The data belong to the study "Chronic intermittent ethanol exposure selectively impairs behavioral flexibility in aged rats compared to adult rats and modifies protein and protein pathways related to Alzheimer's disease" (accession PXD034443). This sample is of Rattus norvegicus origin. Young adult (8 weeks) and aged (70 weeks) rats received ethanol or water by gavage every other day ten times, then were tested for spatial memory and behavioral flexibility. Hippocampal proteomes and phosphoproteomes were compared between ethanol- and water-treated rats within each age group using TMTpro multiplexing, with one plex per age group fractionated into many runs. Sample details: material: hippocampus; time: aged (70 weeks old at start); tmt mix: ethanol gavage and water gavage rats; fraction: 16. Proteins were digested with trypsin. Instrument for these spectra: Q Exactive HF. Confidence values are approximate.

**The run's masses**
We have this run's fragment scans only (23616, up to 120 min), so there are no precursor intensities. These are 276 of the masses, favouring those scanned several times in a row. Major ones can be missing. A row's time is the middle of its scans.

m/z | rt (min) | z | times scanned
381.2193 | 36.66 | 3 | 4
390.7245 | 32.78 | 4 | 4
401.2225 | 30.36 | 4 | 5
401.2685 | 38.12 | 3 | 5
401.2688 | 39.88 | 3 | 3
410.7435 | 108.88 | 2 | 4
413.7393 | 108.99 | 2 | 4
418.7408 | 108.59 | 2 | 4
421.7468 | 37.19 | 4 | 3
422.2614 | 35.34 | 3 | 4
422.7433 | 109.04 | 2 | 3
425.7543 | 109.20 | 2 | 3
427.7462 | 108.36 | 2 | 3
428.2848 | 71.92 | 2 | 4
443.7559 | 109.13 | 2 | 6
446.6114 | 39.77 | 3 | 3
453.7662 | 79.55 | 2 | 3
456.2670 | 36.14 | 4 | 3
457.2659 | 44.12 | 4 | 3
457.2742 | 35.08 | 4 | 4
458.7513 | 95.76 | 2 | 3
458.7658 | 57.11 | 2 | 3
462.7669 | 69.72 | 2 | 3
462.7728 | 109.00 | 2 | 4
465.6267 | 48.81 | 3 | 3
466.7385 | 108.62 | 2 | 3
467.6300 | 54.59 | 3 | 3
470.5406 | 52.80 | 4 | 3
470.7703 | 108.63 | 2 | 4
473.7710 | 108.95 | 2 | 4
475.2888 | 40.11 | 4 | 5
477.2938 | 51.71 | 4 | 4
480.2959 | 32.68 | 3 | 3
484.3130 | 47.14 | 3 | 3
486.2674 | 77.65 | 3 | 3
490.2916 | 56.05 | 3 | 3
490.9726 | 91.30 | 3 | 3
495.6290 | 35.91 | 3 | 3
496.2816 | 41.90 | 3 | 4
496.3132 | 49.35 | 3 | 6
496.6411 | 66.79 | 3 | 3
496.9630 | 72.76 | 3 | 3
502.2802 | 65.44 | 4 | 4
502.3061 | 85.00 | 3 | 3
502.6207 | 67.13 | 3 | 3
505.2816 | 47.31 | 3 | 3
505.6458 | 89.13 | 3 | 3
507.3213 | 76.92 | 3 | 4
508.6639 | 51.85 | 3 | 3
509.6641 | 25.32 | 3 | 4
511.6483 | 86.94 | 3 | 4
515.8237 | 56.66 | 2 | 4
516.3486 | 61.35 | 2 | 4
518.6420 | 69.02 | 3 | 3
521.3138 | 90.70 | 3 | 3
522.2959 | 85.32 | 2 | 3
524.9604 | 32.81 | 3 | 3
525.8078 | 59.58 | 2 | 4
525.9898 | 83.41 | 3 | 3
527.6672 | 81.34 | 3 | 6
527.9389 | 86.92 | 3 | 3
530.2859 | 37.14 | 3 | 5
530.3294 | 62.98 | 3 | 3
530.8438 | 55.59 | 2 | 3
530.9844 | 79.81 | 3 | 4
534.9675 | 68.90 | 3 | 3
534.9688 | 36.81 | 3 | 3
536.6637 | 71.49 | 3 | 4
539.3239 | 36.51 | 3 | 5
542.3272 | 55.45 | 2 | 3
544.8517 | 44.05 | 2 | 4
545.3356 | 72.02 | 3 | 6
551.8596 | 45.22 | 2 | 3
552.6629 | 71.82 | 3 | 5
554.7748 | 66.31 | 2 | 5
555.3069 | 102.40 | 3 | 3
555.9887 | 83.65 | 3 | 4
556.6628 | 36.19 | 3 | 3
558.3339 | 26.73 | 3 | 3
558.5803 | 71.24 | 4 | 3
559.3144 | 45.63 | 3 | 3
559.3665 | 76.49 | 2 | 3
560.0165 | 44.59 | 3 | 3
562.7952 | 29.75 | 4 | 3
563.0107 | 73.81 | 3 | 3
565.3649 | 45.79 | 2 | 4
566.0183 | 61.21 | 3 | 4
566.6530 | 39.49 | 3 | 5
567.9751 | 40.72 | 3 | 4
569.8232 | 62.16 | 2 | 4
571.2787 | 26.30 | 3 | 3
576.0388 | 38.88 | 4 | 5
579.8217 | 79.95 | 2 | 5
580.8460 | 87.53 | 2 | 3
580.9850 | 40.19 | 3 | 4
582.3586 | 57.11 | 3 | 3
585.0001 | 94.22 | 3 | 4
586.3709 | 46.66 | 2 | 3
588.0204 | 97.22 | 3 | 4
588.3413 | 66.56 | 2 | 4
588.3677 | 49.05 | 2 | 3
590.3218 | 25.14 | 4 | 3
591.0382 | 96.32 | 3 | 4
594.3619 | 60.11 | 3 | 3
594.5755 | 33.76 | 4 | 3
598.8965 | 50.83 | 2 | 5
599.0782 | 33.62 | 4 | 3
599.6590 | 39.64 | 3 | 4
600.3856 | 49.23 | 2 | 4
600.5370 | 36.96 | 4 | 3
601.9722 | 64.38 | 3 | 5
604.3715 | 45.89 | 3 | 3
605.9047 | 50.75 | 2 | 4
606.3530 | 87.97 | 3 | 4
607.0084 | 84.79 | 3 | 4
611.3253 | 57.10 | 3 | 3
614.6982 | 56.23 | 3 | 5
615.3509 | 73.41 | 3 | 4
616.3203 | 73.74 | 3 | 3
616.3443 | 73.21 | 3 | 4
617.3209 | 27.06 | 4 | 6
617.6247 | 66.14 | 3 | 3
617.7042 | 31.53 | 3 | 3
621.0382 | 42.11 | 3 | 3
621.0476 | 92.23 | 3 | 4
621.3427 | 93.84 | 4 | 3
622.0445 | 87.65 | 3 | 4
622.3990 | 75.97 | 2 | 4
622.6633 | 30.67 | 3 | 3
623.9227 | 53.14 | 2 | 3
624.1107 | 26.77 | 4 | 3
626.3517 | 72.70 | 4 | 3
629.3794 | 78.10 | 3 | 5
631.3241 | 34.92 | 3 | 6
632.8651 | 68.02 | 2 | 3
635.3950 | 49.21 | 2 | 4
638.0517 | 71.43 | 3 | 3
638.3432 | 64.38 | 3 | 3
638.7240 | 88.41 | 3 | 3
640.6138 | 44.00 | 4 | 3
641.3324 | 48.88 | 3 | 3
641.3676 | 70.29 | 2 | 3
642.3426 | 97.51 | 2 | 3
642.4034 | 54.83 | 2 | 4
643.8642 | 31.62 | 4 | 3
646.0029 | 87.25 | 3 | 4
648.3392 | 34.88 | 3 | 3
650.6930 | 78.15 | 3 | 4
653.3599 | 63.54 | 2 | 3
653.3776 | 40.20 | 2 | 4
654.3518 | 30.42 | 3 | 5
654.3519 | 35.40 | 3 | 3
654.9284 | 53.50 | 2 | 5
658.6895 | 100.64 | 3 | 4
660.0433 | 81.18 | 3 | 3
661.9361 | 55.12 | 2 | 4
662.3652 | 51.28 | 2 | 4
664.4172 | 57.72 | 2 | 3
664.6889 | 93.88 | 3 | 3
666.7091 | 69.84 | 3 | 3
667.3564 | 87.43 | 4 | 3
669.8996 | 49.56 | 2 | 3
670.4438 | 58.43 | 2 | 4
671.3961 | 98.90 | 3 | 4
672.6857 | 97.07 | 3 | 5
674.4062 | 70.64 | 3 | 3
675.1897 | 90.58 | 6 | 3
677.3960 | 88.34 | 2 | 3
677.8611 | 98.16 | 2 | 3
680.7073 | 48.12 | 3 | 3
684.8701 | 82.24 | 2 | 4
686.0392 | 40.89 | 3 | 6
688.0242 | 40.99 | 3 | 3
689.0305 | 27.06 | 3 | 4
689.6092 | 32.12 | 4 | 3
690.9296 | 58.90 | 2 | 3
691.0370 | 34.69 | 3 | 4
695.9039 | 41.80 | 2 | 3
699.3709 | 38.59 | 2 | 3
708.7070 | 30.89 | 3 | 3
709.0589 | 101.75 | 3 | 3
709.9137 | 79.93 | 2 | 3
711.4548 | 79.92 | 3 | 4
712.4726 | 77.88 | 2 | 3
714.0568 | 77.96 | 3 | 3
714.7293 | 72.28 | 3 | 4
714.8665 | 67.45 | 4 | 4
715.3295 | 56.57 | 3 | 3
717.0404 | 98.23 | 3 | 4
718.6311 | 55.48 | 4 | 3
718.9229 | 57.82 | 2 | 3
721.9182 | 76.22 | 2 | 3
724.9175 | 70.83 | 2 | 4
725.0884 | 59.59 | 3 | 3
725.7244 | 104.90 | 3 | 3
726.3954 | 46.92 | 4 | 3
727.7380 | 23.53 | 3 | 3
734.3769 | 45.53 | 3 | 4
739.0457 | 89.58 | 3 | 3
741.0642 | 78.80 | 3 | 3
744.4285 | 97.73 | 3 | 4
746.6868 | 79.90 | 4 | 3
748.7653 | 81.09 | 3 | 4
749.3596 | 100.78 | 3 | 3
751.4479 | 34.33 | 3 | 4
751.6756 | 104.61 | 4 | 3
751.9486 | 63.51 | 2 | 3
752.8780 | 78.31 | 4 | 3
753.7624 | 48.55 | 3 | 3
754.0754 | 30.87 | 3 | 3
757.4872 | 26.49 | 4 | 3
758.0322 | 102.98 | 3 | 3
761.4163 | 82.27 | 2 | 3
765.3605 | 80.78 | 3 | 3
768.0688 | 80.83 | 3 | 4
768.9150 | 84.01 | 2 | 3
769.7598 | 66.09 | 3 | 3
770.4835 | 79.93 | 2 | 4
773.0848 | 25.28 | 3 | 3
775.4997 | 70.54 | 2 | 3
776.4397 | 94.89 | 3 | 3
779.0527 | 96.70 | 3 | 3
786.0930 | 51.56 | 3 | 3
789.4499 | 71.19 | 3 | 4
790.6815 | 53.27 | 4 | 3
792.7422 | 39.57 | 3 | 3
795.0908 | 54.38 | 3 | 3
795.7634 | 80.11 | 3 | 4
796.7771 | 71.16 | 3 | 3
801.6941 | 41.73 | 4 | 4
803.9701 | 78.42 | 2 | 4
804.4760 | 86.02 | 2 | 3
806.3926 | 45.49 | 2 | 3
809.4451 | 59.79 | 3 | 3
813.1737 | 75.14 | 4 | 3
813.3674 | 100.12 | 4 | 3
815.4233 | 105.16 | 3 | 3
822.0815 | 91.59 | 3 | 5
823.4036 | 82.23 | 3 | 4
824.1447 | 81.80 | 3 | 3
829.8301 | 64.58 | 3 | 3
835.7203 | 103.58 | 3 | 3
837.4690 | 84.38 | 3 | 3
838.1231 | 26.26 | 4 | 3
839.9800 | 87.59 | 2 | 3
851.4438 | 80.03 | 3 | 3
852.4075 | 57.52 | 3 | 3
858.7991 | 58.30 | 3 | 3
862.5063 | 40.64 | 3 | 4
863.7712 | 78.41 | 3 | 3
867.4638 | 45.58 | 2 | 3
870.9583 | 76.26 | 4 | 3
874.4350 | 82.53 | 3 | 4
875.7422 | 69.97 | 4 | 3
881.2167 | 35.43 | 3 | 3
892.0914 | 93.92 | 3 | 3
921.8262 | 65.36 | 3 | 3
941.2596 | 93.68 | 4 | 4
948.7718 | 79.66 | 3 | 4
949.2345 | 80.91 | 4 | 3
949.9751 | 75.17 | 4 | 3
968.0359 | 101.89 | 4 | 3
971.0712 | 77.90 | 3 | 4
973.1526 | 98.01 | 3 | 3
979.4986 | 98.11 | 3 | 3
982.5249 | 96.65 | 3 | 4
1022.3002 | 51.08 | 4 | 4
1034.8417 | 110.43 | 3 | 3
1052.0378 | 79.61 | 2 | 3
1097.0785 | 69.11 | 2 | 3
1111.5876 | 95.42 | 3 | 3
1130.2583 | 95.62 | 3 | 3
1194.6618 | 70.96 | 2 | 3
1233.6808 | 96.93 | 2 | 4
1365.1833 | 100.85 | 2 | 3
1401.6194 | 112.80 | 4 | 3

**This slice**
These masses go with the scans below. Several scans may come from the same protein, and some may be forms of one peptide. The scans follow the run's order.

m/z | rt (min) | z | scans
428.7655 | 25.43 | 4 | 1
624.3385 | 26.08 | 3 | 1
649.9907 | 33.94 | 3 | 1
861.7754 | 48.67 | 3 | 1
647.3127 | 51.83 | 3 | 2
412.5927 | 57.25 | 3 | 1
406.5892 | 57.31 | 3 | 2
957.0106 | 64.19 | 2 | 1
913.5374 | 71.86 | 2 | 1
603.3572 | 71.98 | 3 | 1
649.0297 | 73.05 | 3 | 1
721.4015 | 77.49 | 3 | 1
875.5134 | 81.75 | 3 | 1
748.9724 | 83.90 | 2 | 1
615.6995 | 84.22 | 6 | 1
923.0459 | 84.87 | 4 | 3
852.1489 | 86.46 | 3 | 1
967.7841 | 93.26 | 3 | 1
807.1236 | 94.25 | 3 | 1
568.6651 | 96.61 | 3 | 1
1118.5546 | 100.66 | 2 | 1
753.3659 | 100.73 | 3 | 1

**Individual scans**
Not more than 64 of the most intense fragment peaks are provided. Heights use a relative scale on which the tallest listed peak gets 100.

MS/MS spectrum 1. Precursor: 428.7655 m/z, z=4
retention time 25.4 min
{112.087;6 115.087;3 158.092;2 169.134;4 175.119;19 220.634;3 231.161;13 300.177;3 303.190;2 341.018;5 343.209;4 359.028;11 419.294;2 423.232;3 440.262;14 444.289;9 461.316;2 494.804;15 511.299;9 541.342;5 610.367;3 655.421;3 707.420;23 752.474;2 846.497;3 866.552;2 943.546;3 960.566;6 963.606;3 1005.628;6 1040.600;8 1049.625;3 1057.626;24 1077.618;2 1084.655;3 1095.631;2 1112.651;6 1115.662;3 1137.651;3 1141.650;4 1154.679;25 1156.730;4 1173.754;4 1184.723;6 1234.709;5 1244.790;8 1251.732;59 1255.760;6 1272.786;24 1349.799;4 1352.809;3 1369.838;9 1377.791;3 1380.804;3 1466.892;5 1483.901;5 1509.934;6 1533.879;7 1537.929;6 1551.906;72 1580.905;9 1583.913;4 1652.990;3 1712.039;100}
Potential peptides: {"(+304.21)-RPPPPRPVAPPAR": "99%"}
Protein: Synaptojanin-1 (Synj1, Q62910)
Assignments:
1712.039	precursor
1251.732	y12
1154.679	y11
1057.626	y10
1272.786	b9
707.420	y7
175.119	y1
494.804	b6-NH3++
440.262	y4
231.161	b1++
1369.838	b10
511.299	y5
1040.600	y10-NH3
1244.790	a9
1184.723	b8-NH3
1509.934	a12
960.566	y9
1005.628	b6
1537.929	b12
112.087	imm R-NH3
1255.760	b9-NH3
1466.892	b11
541.342	b2-NH3
1234.709	y12-NH3
343.209	y3
1137.651	y11-NH3
655.421	b3
943.546	y9-NH3
1352.809	b10-NH3
610.367	y6
220.634	y4++
423.232	y4-NH3
846.497	y8-NH3
461.316	b1
752.474	b4
158.092	y1-NH3

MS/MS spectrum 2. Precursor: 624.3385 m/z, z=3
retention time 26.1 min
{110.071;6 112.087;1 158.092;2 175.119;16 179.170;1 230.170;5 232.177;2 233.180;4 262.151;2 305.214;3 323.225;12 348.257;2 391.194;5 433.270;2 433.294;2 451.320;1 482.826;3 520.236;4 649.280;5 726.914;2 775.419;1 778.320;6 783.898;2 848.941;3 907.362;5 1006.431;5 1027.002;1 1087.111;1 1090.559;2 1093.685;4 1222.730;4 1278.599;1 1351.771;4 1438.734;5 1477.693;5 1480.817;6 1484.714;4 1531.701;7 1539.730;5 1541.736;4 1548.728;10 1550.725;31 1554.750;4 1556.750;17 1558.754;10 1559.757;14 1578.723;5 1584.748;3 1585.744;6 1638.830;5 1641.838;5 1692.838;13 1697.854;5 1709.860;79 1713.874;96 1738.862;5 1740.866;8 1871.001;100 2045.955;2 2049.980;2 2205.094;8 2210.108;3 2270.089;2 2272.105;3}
Potential peptides: {"(+304.21)-QK(+304.21)VEEEESER": "90%"}
Protein: Transcription factor SOX-5 (Sox5, F1M8W4)
Assignments:
1871.001	precursor
175.119	y1
778.320	y6
1480.817	b7
907.362	y7
1438.734	y9
649.280	y5
1006.431	y8
391.194	y3
1222.730	b5
520.236	y4
1351.771	b6
1093.685	b4
305.214	intact tag
482.826	b3++
848.941	b9++
433.294	b2++
158.092	y1-NH3
433.270	b1
112.087	imm R-NH3
775.419	b8-H2O++

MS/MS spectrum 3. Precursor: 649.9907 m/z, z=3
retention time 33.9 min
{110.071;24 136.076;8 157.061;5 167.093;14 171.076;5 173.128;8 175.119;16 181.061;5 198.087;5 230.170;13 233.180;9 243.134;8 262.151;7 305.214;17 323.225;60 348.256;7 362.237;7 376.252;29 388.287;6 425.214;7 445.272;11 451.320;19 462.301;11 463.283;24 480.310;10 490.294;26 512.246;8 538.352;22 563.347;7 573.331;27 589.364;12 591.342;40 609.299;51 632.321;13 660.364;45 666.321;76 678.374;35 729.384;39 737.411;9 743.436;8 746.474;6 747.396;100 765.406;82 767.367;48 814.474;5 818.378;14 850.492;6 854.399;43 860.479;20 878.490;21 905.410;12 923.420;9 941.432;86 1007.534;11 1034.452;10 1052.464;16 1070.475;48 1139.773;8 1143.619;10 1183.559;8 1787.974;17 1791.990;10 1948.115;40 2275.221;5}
Potential peptides: {"(+304.21)-ASQSSLESSTGPSYSR": "99%"}
Protein: Regulating synaptic membrane exocytosis protein 2 (Rims2, Q9JIS1)
Assignments:
747.396	b5-H2O
941.432	y9
765.406	b5
666.321	y6
609.299	y5
767.367	y7
1070.475	y10
660.364	b4-H2O
854.399	y8
591.342	b3
678.374	b4
376.252	b1
573.331	b3-H2O
463.283	b2
878.490	b6
860.479	b6-H2O
305.214	intact tag
175.119	y1
1052.464	y10-H2O
445.272	b2-H2O
1007.534	b7
923.420	y9-H2O
737.411	a5
136.076	imm Y
512.246	y4
1183.559	y11
243.134	internal-LE
348.256	a1
262.151	y2
563.347	a3
425.214	y3
850.492	a6

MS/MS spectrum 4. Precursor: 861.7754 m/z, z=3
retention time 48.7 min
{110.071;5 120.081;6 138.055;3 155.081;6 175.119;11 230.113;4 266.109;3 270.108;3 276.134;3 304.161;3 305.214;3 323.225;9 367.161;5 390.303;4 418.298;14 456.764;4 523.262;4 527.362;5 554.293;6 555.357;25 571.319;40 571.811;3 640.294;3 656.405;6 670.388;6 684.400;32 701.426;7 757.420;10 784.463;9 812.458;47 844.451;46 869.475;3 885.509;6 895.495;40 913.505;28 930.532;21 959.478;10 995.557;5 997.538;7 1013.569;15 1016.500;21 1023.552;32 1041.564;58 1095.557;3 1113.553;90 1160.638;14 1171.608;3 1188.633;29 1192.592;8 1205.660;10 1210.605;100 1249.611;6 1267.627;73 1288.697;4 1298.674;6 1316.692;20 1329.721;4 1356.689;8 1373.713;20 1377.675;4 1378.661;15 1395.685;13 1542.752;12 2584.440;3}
Potential peptides: {"(+304.21)-LHEQTQFQGPPGDSSVPAVER": "99%"}
Protein: Regulating synaptic membrane exocytosis protein 2 (Rims2, Q9JIS1)
Assignments:
1210.605	y12
1113.553	y11
1267.627	y13
1041.564	b6
812.458	b4
844.451	y8
895.495	b5-H2O
571.319	y5
1023.552	b6-H2O
684.400	b3
1188.633	b7
913.505	b5
555.357	b2
1016.500	y10
1373.713	b9
1316.692	b8
1378.661	y14-NH3
1013.569	a6
418.298	b1
1160.638	a7
1395.685	y14
1542.752	y15
175.119	y1
959.478	y9
757.420	y7
784.463	a4
1192.592	y12-H2O
1356.689	b9-NH3
155.081	internal-GP
554.293	y5-NH3
656.405	a3
120.081	imm F
885.509	a5
1298.674	b8-H2O
670.388	y6
1249.611	y13-H2O
367.161	internal-PPGD
527.362	a2
110.071	imm H
1288.697	a8
230.113	internal-QT
1377.675	y14-H2O
390.303	a1
1171.608	b7-NH3
270.108	internal-PGD
304.161	y2
305.214	intact tag
276.134	internal-QF

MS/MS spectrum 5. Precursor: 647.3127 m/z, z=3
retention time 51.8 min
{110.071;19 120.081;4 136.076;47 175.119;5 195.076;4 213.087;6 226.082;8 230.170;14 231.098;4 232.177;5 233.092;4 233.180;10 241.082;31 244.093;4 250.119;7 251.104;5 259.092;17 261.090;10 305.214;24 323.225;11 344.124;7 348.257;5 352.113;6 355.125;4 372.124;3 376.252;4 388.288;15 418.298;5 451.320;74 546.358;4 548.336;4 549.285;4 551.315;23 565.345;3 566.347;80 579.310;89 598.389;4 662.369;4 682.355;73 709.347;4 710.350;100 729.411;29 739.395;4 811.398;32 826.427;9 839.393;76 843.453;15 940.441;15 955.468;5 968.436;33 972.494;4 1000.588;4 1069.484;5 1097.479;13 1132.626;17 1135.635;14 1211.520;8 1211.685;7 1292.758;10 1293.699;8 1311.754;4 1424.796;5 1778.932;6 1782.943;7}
Potential peptides: {"(+304.21)-Q(-17.03)YMEEENYDK(+304.21)": "75%", "none of these": "25%"}
Protein: Mitochondrial import receptor subunit TOM70 (Tomm70, Q75Q39), if the peptide is right
Assignments:
710.350	b3
579.310	b2
566.347	y2
839.393	b4
451.320	y1
682.355	a3
136.076	imm Y
968.436	b5
811.398	a4
241.082	internal-EE-H2O
729.411	y3
305.214	intact tag
551.315	a2
259.092	internal-EE
843.453	y4
940.441	a5
1097.479	b6
261.090	internal-ME
826.427	y4-NH3
1211.520	b7
226.082	internal-EN-H2O
1069.484	a6
955.468	y5-NH3
231.098	internal-EE-CO
548.336	y2-H2O
972.494	y5
244.093	internal-EN

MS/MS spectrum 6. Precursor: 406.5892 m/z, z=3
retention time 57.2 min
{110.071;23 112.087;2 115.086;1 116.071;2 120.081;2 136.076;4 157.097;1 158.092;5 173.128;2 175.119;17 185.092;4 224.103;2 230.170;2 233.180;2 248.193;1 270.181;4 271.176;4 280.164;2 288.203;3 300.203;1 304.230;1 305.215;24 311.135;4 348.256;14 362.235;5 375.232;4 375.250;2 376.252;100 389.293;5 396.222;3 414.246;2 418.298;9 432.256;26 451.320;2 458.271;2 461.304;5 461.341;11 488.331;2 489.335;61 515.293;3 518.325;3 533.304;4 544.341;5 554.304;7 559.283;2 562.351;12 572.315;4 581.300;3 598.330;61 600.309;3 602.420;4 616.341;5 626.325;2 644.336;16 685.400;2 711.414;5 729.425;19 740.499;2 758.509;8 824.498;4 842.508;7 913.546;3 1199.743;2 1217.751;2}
Potential peptides: {"(+304.21)-ALLT(-18.01)TGSLR": "85%", "none of these": "15%"}
Protein: Synaptojanin-1 (Synj1, Q62910)
Assignments:
376.252	b1
598.330	y6-H2O
489.335	b2
432.256	y4
305.215	intact tag
729.425	y7
175.119	y1
348.256	a1
461.341	a2
842.508	y8
711.414	y7-H2O
158.092	y1-NH3
616.341	y6
533.304	y5
602.420	b3
375.232	y3
185.092	internal-T(-18.01)T
271.176	y2-NH3
824.498	y8-H2O
288.203	y2
515.293	y5-H2O
414.246	y4-H2O
112.087	imm R-NH3
1217.751	precursor
157.097	internal-T(-18.01)T-CO

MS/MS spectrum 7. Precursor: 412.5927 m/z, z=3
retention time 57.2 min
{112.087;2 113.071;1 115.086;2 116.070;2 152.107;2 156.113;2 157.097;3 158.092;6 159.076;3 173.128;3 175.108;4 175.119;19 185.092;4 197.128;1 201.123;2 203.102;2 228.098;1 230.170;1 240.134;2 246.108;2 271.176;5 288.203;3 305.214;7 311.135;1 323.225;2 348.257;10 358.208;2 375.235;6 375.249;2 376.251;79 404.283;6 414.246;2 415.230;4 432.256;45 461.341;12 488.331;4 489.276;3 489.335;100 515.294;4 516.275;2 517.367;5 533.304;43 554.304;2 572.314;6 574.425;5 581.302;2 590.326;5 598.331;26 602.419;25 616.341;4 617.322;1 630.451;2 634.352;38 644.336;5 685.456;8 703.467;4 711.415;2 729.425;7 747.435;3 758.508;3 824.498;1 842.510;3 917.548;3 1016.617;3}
Against scan 6, this peptide measures about 18.01 Da heavier. Shared peaks include that scan's b1, b2, b3, y1, y2, y3, y4 and y5. Shifted by that mass: scan 6's y6 to 634.352, y7 to 747.435.
Potential peptides: {"(+304.21)-ALLTTGSLR": "99%"}
Protein: Synaptojanin-1 (Synj1, Q62910)
Assignments:
489.335	b2
376.251	b1
432.256	y4
533.304	y5
634.352	y6
602.419	b3
175.119	y1
461.341	a2
348.257	a1
685.456	b4-H2O
305.214	intact tag
729.425	y7-H2O
375.235	y3
158.092	y1-NH3
271.176	y2-NH3
574.425	a3
175.108	internal-TT-CO
515.294	y5-H2O
616.341	y6-H2O
185.092	internal-TT-H2O
415.230	y4-NH3
703.467	b4
288.203	y2
842.510	y8-H2O
747.435	y7
173.128	internal-SL-CO
159.076	internal-TG
246.108	internal-TGS
358.208	y3-NH3
516.275	y5-NH3
203.102	internal-TT
414.246	y4-H2O
112.087	imm R-NH3
201.123	internal-SL
228.098	internal-TGS-H2O
617.322	y6-NH3

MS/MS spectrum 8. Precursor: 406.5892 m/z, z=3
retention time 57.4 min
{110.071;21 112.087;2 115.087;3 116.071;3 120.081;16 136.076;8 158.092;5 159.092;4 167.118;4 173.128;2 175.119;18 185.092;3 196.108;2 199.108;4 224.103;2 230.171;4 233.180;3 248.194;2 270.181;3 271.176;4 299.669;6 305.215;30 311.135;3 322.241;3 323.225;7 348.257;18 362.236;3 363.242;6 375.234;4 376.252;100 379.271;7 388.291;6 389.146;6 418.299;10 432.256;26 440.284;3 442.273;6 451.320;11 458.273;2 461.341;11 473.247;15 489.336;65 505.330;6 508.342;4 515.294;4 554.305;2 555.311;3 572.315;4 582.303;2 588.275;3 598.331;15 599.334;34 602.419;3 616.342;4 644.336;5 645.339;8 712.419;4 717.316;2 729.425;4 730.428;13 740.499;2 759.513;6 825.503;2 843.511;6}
Same precursor as scan 6 and at about the same time. A modification may sit on another residue here, which would move the fragments between the two sites. The peaks in common include scan 6's b1, b2, b3, y1, y3, y4, y6 and y7.
Potential peptides: {"(+304.21)-ALLTT(-18.01)GSLR": "65%", "(+304.21)-ALLT(-18.01)TGSLR": "25%"}
Protein: Synaptojanin-1 (Synj1, Q62910)
Assignments (best match):
376.252	b1
489.336	b2
305.215	intact tag
432.256	y4
175.119	y1
348.257	a1
598.331	y6-H2O
461.341	a2
299.669	y6-H2O++
158.092	y1-NH3
375.234	y3
616.342	y6
729.425	y7
515.294	y5
271.176	y2-NH3
602.419	b3
185.092	internal-TT(-18.01)
112.087	imm R-NH3

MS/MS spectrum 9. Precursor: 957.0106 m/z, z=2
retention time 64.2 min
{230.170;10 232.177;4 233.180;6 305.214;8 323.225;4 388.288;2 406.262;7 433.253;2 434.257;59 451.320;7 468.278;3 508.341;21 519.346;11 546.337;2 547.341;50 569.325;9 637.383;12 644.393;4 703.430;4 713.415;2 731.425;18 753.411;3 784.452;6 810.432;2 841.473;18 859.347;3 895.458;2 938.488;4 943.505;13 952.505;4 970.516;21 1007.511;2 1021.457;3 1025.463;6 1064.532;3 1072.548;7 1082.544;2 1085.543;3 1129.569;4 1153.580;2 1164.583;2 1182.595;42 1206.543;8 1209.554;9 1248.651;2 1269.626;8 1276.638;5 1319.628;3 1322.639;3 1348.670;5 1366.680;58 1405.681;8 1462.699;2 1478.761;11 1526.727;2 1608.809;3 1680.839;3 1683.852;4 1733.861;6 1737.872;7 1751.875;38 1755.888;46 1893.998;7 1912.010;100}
Potential peptides: {"(+304.21)-ELPSPDEGFEGK(+304.21)": "99%"}
Protein: Glutamate carboxypeptidase 2 (Folh1, P70627)
Assignments:
434.257	b1
1366.680	y10
547.341	b2
1182.595	y8
508.341	y2
970.516	y6
841.473	y5
731.425	b4
943.505	b6
637.383	y3
519.346	a2
1269.626	y9
1405.681	b10
305.214	intact tag
1072.548	b7
451.320	y1
406.262	a1
784.452	y4
1276.638	b9
1348.670	y10-H2O
1129.569	b8
703.430	a4
952.505	y6-H2O
644.393	b3
1085.543	y7
1462.699	b11
713.415	b4-H2O
1164.583	y8-H2O

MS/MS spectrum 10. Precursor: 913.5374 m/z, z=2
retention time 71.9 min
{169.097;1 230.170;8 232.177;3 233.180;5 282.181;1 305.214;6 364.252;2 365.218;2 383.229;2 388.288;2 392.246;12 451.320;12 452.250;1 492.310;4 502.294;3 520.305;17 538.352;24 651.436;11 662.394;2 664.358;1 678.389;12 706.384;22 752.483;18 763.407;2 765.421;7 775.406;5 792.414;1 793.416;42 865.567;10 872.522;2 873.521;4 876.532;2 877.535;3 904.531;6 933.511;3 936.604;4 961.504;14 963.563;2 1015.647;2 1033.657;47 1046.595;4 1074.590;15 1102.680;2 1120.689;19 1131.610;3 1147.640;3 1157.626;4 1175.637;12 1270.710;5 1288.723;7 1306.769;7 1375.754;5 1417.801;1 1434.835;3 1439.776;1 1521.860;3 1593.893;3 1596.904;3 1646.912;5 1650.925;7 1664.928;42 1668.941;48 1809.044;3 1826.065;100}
Potential peptides: {"(+304.21)-SQWSPALTISK(+304.21)": "99%"}
Protein: Ubiquitin-conjugating enzyme E2 D2 (Ube2d2, P62839) (or a close relative)
Assignments:
1826.065	precursor
1033.657	y7
793.416	b4
538.352	y2
706.384	b3
1120.689	y8
752.483	y4
520.305	b2
1074.590	b7
961.504	b6
1175.637	b8
678.389	a3
451.320	y1
392.246	b1
651.436	y3
865.567	y5
1288.723	b9
1306.769	y9
765.421	a4
305.214	intact tag
904.531	precursor-H2O++
1270.710	b9-H2O
1375.754	b10
775.406	b4-H2O
1157.626	b8-H2O
936.604	y6
492.310	a2
1046.595	a7
1147.640	a8
502.294	b2-H2O
1434.835	y10
933.511	a6
383.229	internal-PALT
1015.647	y7-H2O
364.252	a1
1102.680	y8-H2O
1417.801	y10-NH3
282.181	internal-PAL
169.097	internal-PA

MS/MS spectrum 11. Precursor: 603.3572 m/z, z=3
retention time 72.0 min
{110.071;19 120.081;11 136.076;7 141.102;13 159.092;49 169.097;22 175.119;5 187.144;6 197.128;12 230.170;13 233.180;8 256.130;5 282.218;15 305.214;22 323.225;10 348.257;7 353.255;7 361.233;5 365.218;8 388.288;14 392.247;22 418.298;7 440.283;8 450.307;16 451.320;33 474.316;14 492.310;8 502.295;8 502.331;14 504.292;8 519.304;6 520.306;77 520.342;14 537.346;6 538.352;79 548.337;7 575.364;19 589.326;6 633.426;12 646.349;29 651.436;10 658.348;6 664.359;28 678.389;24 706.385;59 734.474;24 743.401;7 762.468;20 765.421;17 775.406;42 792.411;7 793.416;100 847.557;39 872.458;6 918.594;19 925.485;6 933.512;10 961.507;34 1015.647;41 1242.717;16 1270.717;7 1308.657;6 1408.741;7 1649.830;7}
Compared with scan 10, the neutral mass is about 18.01 Da lighter. Recurring here: scan 10's b1, b2, b3, b4, b6, y1, y2 and y3. Moved by the same mass: that scan's b9 to 1270.717, y4 to 734.474, y5 to 847.557, y6 to 918.594, y7 to 1015.647.
Potential peptides: {"(+304.21)-SQWSPALT(-18.01)ISK(+304.21)": "85%", "none of these": "15%"}
Protein: Ubiquitin-conjugating enzyme E2 D2 (Ube2d2, P62839) (or a close relative)
Assignments:
793.416	b4
538.352	y2
520.306	b2
706.385	b3
159.092	imm W
775.406	b4-H2O
1015.647	y7
847.557	y5
961.507	b6
451.320	y1
678.389	a3
734.474	y4
392.247	b1
169.097	internal-PA
305.214	intact tag
918.594	y6
765.421	a4
1242.717	a9
520.342	y2-H2O
141.102	internal-PA-CO
197.128	internal-LT(-18.01)
633.426	y3-H2O
651.436	y3
933.512	a6
492.310	a2
365.218	internal-PALT(-18.01)
502.295	b2-H2O
1270.717	b9
872.458	b5-H2O
256.130	internal-SPA

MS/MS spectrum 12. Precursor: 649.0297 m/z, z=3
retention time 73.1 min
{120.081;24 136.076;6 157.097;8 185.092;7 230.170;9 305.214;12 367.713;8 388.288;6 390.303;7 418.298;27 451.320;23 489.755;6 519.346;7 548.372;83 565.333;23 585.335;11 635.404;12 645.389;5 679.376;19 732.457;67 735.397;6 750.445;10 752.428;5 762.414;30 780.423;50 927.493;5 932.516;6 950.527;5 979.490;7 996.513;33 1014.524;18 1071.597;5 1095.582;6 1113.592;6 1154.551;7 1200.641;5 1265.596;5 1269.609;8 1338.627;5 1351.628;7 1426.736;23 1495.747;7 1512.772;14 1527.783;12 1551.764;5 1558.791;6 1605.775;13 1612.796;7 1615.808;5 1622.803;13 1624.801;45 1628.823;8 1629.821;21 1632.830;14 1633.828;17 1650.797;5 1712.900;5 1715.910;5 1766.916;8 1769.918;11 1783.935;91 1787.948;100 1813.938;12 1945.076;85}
Potential peptides: {"(+304.21)-LTPEEEEILNK(+304.21) with a sodium ion in place of a proton (+21.982 Da) (unlocalised)": "40%", "none of these": "60%"}
Protein: Small ribosomal subunit protein eS8 (Rps8, P62243), if the peptide is right
Assignments:
1945.076	precursor
418.298	b1
1426.736	y9
451.320	y1
1527.783	y10
305.214	intact tag
390.303	a1
519.346	b2
1154.551	b7
1071.597	y6
1200.641	y7

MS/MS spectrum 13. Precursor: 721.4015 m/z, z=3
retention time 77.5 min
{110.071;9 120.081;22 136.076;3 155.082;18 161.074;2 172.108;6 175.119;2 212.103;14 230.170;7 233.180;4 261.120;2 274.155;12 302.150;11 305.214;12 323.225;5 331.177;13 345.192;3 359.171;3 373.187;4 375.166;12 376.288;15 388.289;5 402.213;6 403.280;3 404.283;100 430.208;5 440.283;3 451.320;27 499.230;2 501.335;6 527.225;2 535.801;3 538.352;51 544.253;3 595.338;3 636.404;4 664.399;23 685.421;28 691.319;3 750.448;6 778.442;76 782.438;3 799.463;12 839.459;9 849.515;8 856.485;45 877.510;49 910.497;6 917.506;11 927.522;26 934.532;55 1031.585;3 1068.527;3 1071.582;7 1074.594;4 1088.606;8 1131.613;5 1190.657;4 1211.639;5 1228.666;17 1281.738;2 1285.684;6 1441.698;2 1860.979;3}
Potential peptides: {"(+304.21)-VPYNVGPGFAGNFSK(+304.21)": "99%"}
Protein: Glutamate carboxypeptidase 2 (Folh1, P70627)
Assignments:
404.283	b1
778.442	b4
934.532	b6
538.352	y2
877.510	b5
856.485	y5
685.421	y3
451.320	y1
927.522	y6
664.399	b3
120.081	imm F
155.082	internal-GP
1228.666	y9
376.288	a1
212.103	internal-GPG
799.463	y4
305.214	intact tag
375.166	internal-PYN
917.506	b6-NH3
302.150	internal-PGF
839.459	y5-NH3
1088.606	b8
849.515	a5
1071.582	b8-NH3
1285.684	y10
501.335	b2
750.448	a4
910.497	y6-NH3
430.208	internal-PGFAG
1131.613	y8
1211.639	y9-NH3
1074.594	y7
373.187	internal-PGFA
636.404	a3
1031.585	b7
136.076	imm Y
782.438	y4-NH3
544.253	internal-PGFAGN
359.171	internal-GPGF

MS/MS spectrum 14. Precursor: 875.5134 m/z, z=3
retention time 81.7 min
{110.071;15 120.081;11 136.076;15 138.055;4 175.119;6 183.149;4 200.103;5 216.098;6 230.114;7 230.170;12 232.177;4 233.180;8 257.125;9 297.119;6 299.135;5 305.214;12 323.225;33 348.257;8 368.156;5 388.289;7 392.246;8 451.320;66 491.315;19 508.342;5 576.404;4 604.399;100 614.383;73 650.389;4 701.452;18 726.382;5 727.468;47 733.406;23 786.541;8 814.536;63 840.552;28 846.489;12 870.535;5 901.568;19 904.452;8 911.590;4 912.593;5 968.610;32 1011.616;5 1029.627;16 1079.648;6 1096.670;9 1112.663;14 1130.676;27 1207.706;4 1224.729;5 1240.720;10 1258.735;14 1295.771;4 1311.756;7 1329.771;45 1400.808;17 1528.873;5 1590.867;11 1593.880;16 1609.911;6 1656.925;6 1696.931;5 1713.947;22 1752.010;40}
Potential peptides: {"(+304.21)-SVLPISQTQAAQQGALLYK(+304.21)": "99%"}
Protein: Protein 4.2 (Epb42, A6HPL9)
Assignments:
604.399	b3
614.383	y2
451.320	y1
814.536	b5
727.468	y3
1329.771	b10
968.610	y6
840.552	y4
1130.676	b8
1713.947	b14
901.568	b6
491.315	b2
701.452	b4
1400.808	b11
1029.627	b7
136.076	imm Y
1112.663	b8-H2O
1258.735	b9
305.214	intact tag
1240.720	b9-H2O
1096.670	y7
257.125	internal-QQ
786.541	a5
392.246	b1
1311.756	b10-H2O
230.114	internal-QT
216.098	internal-SQ
1656.925	b13
1079.648	y7-NH3
1528.873	b12
200.103	internal-QA
912.593	y5 isotope
1696.931	b14-NH3
1224.729	y8
1011.616	b7-H2O
911.590	y5
576.404	a3
1207.706	y8-NH3
1295.771	y9

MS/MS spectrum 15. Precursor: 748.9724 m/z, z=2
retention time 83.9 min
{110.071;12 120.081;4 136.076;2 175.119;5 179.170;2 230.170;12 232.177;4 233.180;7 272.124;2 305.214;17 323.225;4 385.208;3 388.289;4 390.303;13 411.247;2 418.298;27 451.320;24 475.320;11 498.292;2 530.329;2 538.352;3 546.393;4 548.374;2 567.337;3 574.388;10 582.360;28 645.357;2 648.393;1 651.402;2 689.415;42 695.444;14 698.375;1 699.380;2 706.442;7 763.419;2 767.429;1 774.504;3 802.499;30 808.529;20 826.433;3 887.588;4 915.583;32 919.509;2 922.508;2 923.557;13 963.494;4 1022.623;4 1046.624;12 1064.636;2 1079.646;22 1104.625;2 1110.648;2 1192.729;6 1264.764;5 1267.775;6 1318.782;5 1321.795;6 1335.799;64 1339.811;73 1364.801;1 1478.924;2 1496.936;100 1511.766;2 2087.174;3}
Potential peptides: {"(+304.21)-IGVDLIMK(+304.21)": "99%"}
Protein: Eukaryotic translation initiation factor 3 subunit F (Eif3f, D4AC36)
Assignments:
1496.936	precursor
689.415	b4
915.583	b6
802.499	b5
582.360	y2
418.298	b1
451.320	y1
1079.646	y7
808.529	y4
305.214	intact tag
695.444	y3
390.303	a1
923.557	y5
1046.624	b7
475.320	b2
574.388	b3
546.393	a3
887.588	a6
1022.623	y6
774.504	a5
385.208	internal-GVDL
272.124	internal-GVD

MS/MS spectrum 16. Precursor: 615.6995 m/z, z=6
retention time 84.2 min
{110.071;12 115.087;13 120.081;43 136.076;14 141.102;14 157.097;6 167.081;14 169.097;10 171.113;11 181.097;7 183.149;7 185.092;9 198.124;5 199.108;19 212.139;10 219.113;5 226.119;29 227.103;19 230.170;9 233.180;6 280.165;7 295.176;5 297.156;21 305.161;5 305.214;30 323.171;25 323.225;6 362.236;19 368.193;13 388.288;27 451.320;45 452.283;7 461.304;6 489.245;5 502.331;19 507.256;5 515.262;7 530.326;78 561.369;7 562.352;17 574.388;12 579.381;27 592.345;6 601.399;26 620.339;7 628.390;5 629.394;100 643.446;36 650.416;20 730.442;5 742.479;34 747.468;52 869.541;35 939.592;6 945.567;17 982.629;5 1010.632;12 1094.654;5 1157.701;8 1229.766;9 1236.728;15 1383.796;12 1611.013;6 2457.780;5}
Potential peptides: {"(+304.21)-GPAVLPEPLK(+304.21)PQAAFPPQPSLPTPAQK(+304.21)": "90%"}
Protein: Synaptojanin-1 (Synj1, Q62910)
Assignments:
629.394	b4
530.326	b3
747.468	y4
451.320	y1
120.081	imm F
643.446	internal-PLK(+304.21)
869.541	internal-PEPLK(+304.21)
742.479	b5
305.214	intact tag
226.119	internal-PQ
579.381	y2
601.399	a4
323.171	internal-PPQ
297.156	internal-PQA
650.416	y3
199.108	internal-PT
362.236	b1
502.331	a3
227.103	internal-PE
562.352	y2-NH3
945.567	y6
141.102	internal-PA-CO
167.081	internal-PS-H2O
368.193	internal-PQAA
171.113	internal-AV
169.097	internal-PA
185.092	internal-PS
620.339	internal-PPQPSL
515.262	internal-PQAAF
181.097	internal-PT-H2O
561.369	y2-H2O
939.592	internal-PLK(+304.21)PQA
1611.013	b10
157.097	internal-PS-CO
507.256	internal-PPQPS
730.442	y4-NH3
198.124	internal-PQ-CO
219.113	internal-AF

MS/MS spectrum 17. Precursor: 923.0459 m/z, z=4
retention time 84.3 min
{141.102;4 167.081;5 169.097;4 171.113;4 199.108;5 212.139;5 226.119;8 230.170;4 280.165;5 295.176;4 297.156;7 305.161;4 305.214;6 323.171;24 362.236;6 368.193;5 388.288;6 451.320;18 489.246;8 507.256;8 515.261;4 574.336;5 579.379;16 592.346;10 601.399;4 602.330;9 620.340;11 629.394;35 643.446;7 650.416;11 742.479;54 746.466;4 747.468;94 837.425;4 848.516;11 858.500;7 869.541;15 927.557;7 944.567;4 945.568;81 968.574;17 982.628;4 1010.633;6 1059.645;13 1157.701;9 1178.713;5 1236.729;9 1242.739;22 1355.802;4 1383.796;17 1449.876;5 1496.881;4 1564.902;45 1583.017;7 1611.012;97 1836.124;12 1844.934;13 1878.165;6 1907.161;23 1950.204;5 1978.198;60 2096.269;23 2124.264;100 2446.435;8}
The same neutral mass as scan 16, in a different charge state and at about the same time. The peaks in common include scan 16's b4, b5, b10, y1, y2, y3, y4 and y6.
Potential peptides: {"(+304.21)-GPAVLPEPLK(+304.21)PQAAFPPQPSLPTPAQK(+304.21)": "99%"}
Protein: Synaptojanin-1 (Synj1, Q62910)
Assignments:
1611.012	b10
747.468	y4
945.568	y6
1978.198	b14
742.479	b5
1564.902	y12
629.394	b4
323.171	internal-PPQ
1907.161	b13
1242.739	y9
451.320	y1
968.574	b7
579.379	y2
869.541	internal-PEPLK(+304.21)
1836.124	b12
620.340	internal-PPQPSL
848.516	y5
650.416	y3
226.119	internal-PQ
507.256	internal-PPQPS
1583.017	a10
927.557	y6-H2O
297.156	internal-PQA
643.446	internal-PLK(+304.21)
362.236	b1
305.214	intact tag
368.193	internal-PQAA
1178.713	b9
199.108	internal-PT
1950.204	a14
515.261	internal-PQAAF
601.399	a4
169.097	internal-PA
171.113	internal-AV
141.102	internal-PA-CO

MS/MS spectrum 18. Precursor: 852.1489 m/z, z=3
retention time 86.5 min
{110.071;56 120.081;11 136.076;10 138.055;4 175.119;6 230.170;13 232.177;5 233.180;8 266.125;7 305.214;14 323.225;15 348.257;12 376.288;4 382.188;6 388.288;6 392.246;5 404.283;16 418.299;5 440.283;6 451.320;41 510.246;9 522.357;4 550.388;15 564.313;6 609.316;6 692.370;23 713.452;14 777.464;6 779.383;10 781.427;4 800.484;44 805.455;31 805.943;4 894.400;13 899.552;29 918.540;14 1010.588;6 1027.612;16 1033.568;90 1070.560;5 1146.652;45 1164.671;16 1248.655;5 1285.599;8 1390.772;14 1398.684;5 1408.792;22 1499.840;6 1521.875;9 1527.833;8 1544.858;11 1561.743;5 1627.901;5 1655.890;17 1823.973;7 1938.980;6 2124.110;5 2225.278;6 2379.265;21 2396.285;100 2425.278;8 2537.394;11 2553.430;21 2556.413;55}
Potential peptides: {"(+304.21)-VC(+57.02)QILDIPFHQVSYVK(+304.21)": "99%"}
Protein: Mitochondrial tRNA-specific 2-thiouridylase 1 (Trmu, B1WC37)
Assignments:
1033.568	b6
110.071	imm H
1146.652	b7
800.484	y4
451.320	y1
805.455	b4
899.552	y5
692.370	b3
1408.792	y9
1655.890	b11
1027.612	y6
1164.671	y7
404.283	b1
550.388	y2
1390.772	b9
713.452	y3
305.214	intact tag
918.540	b5
120.081	imm F
136.076	imm Y
1521.875	y10
510.246	internal-PFHQ
1527.833	b10
1823.973	b13-H2O
266.125	internal-HQ
777.464	a4
1499.840	a10
564.313	b2
382.188	internal-PFH
1010.588	y6-NH3
609.316	internal-PFHQV
1627.901	a11
376.288	a1

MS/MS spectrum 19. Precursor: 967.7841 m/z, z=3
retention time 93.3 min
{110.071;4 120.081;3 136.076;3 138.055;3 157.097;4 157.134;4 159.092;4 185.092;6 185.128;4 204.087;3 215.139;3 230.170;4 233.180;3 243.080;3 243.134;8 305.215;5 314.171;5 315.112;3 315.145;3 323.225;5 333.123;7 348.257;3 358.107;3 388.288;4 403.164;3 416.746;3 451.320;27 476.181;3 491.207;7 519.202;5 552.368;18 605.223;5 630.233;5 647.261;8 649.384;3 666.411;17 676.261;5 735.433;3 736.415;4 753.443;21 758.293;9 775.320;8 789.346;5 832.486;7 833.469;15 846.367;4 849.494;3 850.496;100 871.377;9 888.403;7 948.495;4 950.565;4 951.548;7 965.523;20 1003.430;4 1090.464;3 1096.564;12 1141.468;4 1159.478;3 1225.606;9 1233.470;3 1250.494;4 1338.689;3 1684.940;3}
Potential peptides: {"MSNWQGAIDSC(+57.02)LEALEMDPSNTK(+304.21)": "99%"}
Protein: Peptidyl-prolyl cis-trans isomerase D (Ppid, Q6DGG0)
Assignments:
850.496	y5
451.320	y1
753.443	y4
965.523	y6
552.368	y2
666.411	y3
833.469	y5-NH3
1096.564	y7
871.377	b8-NH3
758.293	b7-NH3
1225.606	y8
775.320	b7
243.134	internal-LE
647.261	b5
888.403	b8
832.486	y5-H2O
333.123	b3
491.207	a4
185.092	internal-PS
519.202	b4
314.171	internal-LEA
305.215	intact tag
630.233	b5-NH3
736.415	y4-NH3
157.134	internal-AI-CO
157.097	internal-PS-CO
1250.494	b11
159.092	imm W
1003.430	b9
948.495	y6-NH3
185.128	internal-AI
649.384	y3-NH3
215.139	internal-LE-CO
416.746	y5-H2O++
315.145	internal-WQ
315.112	b3-H2O
403.164	internal-C(+57.02)LE
476.181	internal-IDSC(+57.02)
735.433	y4-H2O
1090.464	b10
1233.470	b11-NH3
1338.689	y9

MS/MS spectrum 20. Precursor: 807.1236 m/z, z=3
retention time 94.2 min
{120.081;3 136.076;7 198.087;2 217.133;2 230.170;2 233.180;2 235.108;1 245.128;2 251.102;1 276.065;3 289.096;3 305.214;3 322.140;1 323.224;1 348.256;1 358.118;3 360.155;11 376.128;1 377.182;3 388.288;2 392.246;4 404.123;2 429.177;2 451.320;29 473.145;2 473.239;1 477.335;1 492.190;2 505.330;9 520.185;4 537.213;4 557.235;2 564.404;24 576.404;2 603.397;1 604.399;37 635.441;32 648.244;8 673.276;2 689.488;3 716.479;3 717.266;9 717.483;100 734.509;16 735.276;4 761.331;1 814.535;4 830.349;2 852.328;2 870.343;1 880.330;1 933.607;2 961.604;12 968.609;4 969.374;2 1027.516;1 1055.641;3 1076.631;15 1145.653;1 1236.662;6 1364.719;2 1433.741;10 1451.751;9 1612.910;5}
Potential peptides: {"(+304.21)-SIVLPFDC(+57.02)QSYAVALK(+304.21)": "99%"}
Protein: Glutamate carboxypeptidase 2 (Folh1, P70627)
Assignments:
717.483	b4
604.399	b3
635.441	y3
451.320	y1
564.404	y2
734.509	y4
1076.631	b7
961.604	b6
360.155	internal-PFD
1433.741	b10-H2O
505.330	b2
1451.751	b10
648.244	internal-PFDC(+57.02)Q
136.076	imm Y
1236.662	b8
520.185	internal-PFDC(+57.02)
392.246	b1
735.276	internal-PFDC(+57.02)QS
968.609	y6
814.535	b5
689.488	a4
289.096	internal-C(+57.02)Q
358.118	internal-C(+57.02)QS-H2O
305.214	intact tag
1055.641	y7
120.081	imm F
276.065	internal-DC(+57.02)
576.404	a3
217.133	internal-PF-CO
933.607	a6
245.128	internal-PF
1364.719	b9
404.123	internal-DC(+57.02)Q
251.102	internal-SY
376.128	internal-C(+57.02)QS
322.140	internal-SYA
473.239	internal-LPFD
235.108	internal-YA
477.335	a2

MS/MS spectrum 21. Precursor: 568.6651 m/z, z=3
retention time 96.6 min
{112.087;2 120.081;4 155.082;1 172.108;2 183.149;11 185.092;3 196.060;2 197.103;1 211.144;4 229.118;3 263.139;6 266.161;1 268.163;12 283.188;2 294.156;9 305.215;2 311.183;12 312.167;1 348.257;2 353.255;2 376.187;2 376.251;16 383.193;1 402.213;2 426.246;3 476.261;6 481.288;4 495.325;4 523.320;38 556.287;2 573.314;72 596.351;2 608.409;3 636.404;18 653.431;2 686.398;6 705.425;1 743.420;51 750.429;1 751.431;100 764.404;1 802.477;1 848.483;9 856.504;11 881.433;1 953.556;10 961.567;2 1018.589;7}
Potential peptides: {"(+304.21)-AFIDPLGLPGRPF": "99%"}
Protein: Glutamate carboxypeptidase 2 (Folh1, P70627)
Assignments:
751.431	b4
573.314	y5
743.420	y7
523.320	b2
636.404	b3
376.251	b1
311.183	internal-PGR
268.163	internal-PLG
183.149	internal-PL-CO
856.504	y8
953.556	y9
848.483	b5
1018.589	b7
263.139	y2
476.261	y4
686.398	y6
495.325	a2
120.081	imm F
211.144	internal-PL
608.409	a3
229.118	internal-ID
556.287	y5-NH3
348.257	a1
961.567	b6
112.087	imm R-NH3
376.187	internal-FID
402.213	y3-NH3
305.215	intact tag
155.082	internal-PG
383.193	internal-DPLG

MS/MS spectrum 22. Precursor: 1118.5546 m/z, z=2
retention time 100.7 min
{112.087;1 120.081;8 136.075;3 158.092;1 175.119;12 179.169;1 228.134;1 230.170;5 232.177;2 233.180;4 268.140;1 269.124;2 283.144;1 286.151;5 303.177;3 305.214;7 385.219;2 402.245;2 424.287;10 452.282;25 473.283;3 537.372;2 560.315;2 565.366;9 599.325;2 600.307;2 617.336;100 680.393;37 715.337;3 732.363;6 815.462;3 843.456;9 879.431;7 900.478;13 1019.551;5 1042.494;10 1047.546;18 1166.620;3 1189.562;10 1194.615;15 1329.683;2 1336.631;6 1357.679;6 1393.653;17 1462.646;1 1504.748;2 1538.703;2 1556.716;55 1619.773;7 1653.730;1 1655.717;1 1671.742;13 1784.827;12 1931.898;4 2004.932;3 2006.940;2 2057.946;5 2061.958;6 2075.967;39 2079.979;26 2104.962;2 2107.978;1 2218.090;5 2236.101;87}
Potential peptides: {"(+304.21)-FLDYGFFYFDGSAVQR": "99%"}
Protein: Synaptojanin-1 (Synj1, Q62910)
Assignments:
617.336	y6
2236.101	precursor
1556.716	y13
680.393	b3
452.282	b1
1047.546	b6
1393.653	y12
1194.615	b7
1671.742	y14
900.478	b5
175.119	y1
1784.827	y15
424.287	a1
1189.562	y10
1042.494	y9
565.366	b2
843.456	b4
120.081	imm F
305.214	intact tag
879.431	y8
1619.773	b10
1357.679	b8
1336.631	y11
732.363	y7
1019.551	a6
286.151	y2-NH3
815.462	a4
136.075	imm Y
303.177	y2
473.283	y4
715.337	y7-NH3
1166.620	a7
537.372	a2
600.307	y6-NH3
402.245	y3
560.315	y5
1538.703	y13-H2O
385.219	y3-NH3
599.325	y6-H2O
1329.683	a8
1504.748	b9
1653.730	y14-H2O
158.092	y1-NH3
112.087	imm R-NH3
228.134	internal-VQ

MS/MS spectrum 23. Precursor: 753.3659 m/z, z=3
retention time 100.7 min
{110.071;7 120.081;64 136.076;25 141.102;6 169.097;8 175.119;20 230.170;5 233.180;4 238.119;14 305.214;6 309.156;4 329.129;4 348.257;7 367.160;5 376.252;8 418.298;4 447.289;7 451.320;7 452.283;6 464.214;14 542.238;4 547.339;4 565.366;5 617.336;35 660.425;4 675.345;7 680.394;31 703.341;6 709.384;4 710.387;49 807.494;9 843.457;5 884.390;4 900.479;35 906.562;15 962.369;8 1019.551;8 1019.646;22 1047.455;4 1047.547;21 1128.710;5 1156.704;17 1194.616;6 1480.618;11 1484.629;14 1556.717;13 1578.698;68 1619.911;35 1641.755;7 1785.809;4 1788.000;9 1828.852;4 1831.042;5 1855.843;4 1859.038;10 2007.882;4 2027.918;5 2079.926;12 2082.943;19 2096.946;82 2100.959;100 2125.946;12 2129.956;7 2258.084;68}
Against scan 22, this peptide measures about 21.98 Da heavier. The peaks in common include that scan's b2, b3, b4, b5, b6, b7, y1 and y6. Moved by the same mass: that scan's b10 to 1641.755, y13 to 1578.698.
Potential peptides: {"(+304.21)-FLDYGFFYFDGSAVQR with a sodium ion in place of a proton (+21.982 Da) (unlocalised)": "90%"}
Protein: Synaptojanin-1 (Synj1, Q62910)
Assignments:
2258.084	precursor
1578.698	y13
120.081	imm F
617.336	y6
900.479	b5
680.394	b3
136.076	imm Y
1047.547	b6
175.119	y1
1019.551	a6
1641.755	b10
305.214	intact tag
1194.616	b7
452.283	b1
843.457	b4
565.366	b2
1047.455	y9-NH3
1785.809	b12
884.390	y8-NH3

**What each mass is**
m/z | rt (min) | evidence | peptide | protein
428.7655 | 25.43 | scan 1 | (+304.21)-RPPPPRPVAPPAR | Synj1
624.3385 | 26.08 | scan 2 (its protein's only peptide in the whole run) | (+304.21)-QK(+304.21)VEEEESER | Sox5 (rests on one peptide)
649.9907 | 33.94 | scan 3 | (+304.21)-ASQSSLESSTGPSYSR | Rims2
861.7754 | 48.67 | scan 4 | (+304.21)-LHEQTQFQGPPGDSSVPAVER | Rims2
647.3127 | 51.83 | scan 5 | (+304.21)-Q(-17.03)YMEEENYDK(+304.21) (uncertain) | Tomm70, if the peptide is right
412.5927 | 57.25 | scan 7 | (+304.21)-ALLTTGSLR | Synj1
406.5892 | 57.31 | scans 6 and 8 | (+304.21)-ALLT(-18.01)TGSLR | Synj1
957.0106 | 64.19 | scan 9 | (+304.21)-ELPSPDEGFEGK(+304.21) | Folh1
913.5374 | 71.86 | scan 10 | (+304.21)-SQWSPALTISK(+304.21) | Ube2d2 (or a close relative)
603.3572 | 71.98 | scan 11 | (+304.21)-SQWSPALT(-18.01)ISK(+304.21) | Ube2d2 (or a close relative)
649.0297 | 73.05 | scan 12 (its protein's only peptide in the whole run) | (+304.21)-LTPEEEEILNK(+304.21) + a sodium ion in place of a proton (+21.982 Da) (site open) (only a guess) | Rps8, if the peptide is right (rests on one peptide)
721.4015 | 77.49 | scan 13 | (+304.21)-VPYNVGPGFAGNFSK(+304.21) | Folh1
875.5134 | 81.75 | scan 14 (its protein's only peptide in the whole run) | (+304.21)-SVLPISQTQAAQQGALLYK(+304.21) | Epb42 (rests on one peptide)
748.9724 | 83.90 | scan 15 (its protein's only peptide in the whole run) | (+304.21)-IGVDLIMK(+304.21) | Eif3f (rests on one peptide)
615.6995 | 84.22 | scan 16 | (+304.21)-GPAVLPEPLK(+304.21)PQAAFPPQPSLPTPAQK(+304.21) | Synj1
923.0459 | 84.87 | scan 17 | (+304.21)-GPAVLPEPLK(+304.21)PQAAFPPQPSLPTPAQK(+304.21) | Synj1
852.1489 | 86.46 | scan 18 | (+304.21)-VC(+57.02)QILDIPFHQVSYVK(+304.21) | Trmu
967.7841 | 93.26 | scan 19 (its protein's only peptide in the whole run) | MSNWQGAIDSC(+57.02)LEALEMDPSNTK(+304.21) | Ppid (rests on one peptide)
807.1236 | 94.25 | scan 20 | (+304.21)-SIVLPFDC(+57.02)QSYAVALK(+304.21) | Folh1
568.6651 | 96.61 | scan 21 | (+304.21)-AFIDPLGLPGRPF | Folh1
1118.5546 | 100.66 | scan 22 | (+304.21)-FLDYGFFYFDGSAVQR | Synj1
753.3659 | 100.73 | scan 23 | (+304.21)-FLDYGFFYFDGSAVQR + a sodium ion in place of a proton (+21.982 Da) (site open) | Synj1

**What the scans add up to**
- Scans 1, 6, 7, 8, 16, 17, 22 and 23: 4 peptides of Synaptojanin-1 (Synj1, Q62910). These scans cover residues 358-373, 495-503, 1104-1116 and 1230-1256 of its 1574 residues.
- Scans 3 and 4: 2 peptides of Regulating synaptic membrane exocytosis protein 2 (Rims2, Q9JIS1). These scans cover residues 183-203 and 1539-1554 of its 1555 residues.
- Scans 9, 13, 20 and 21: 4 peptides of Glutamate carboxypeptidase 2 (Folh1, P70627). These scans cover residues 327-341, 482-493, 592-607 and 676-688 of its 752 residues.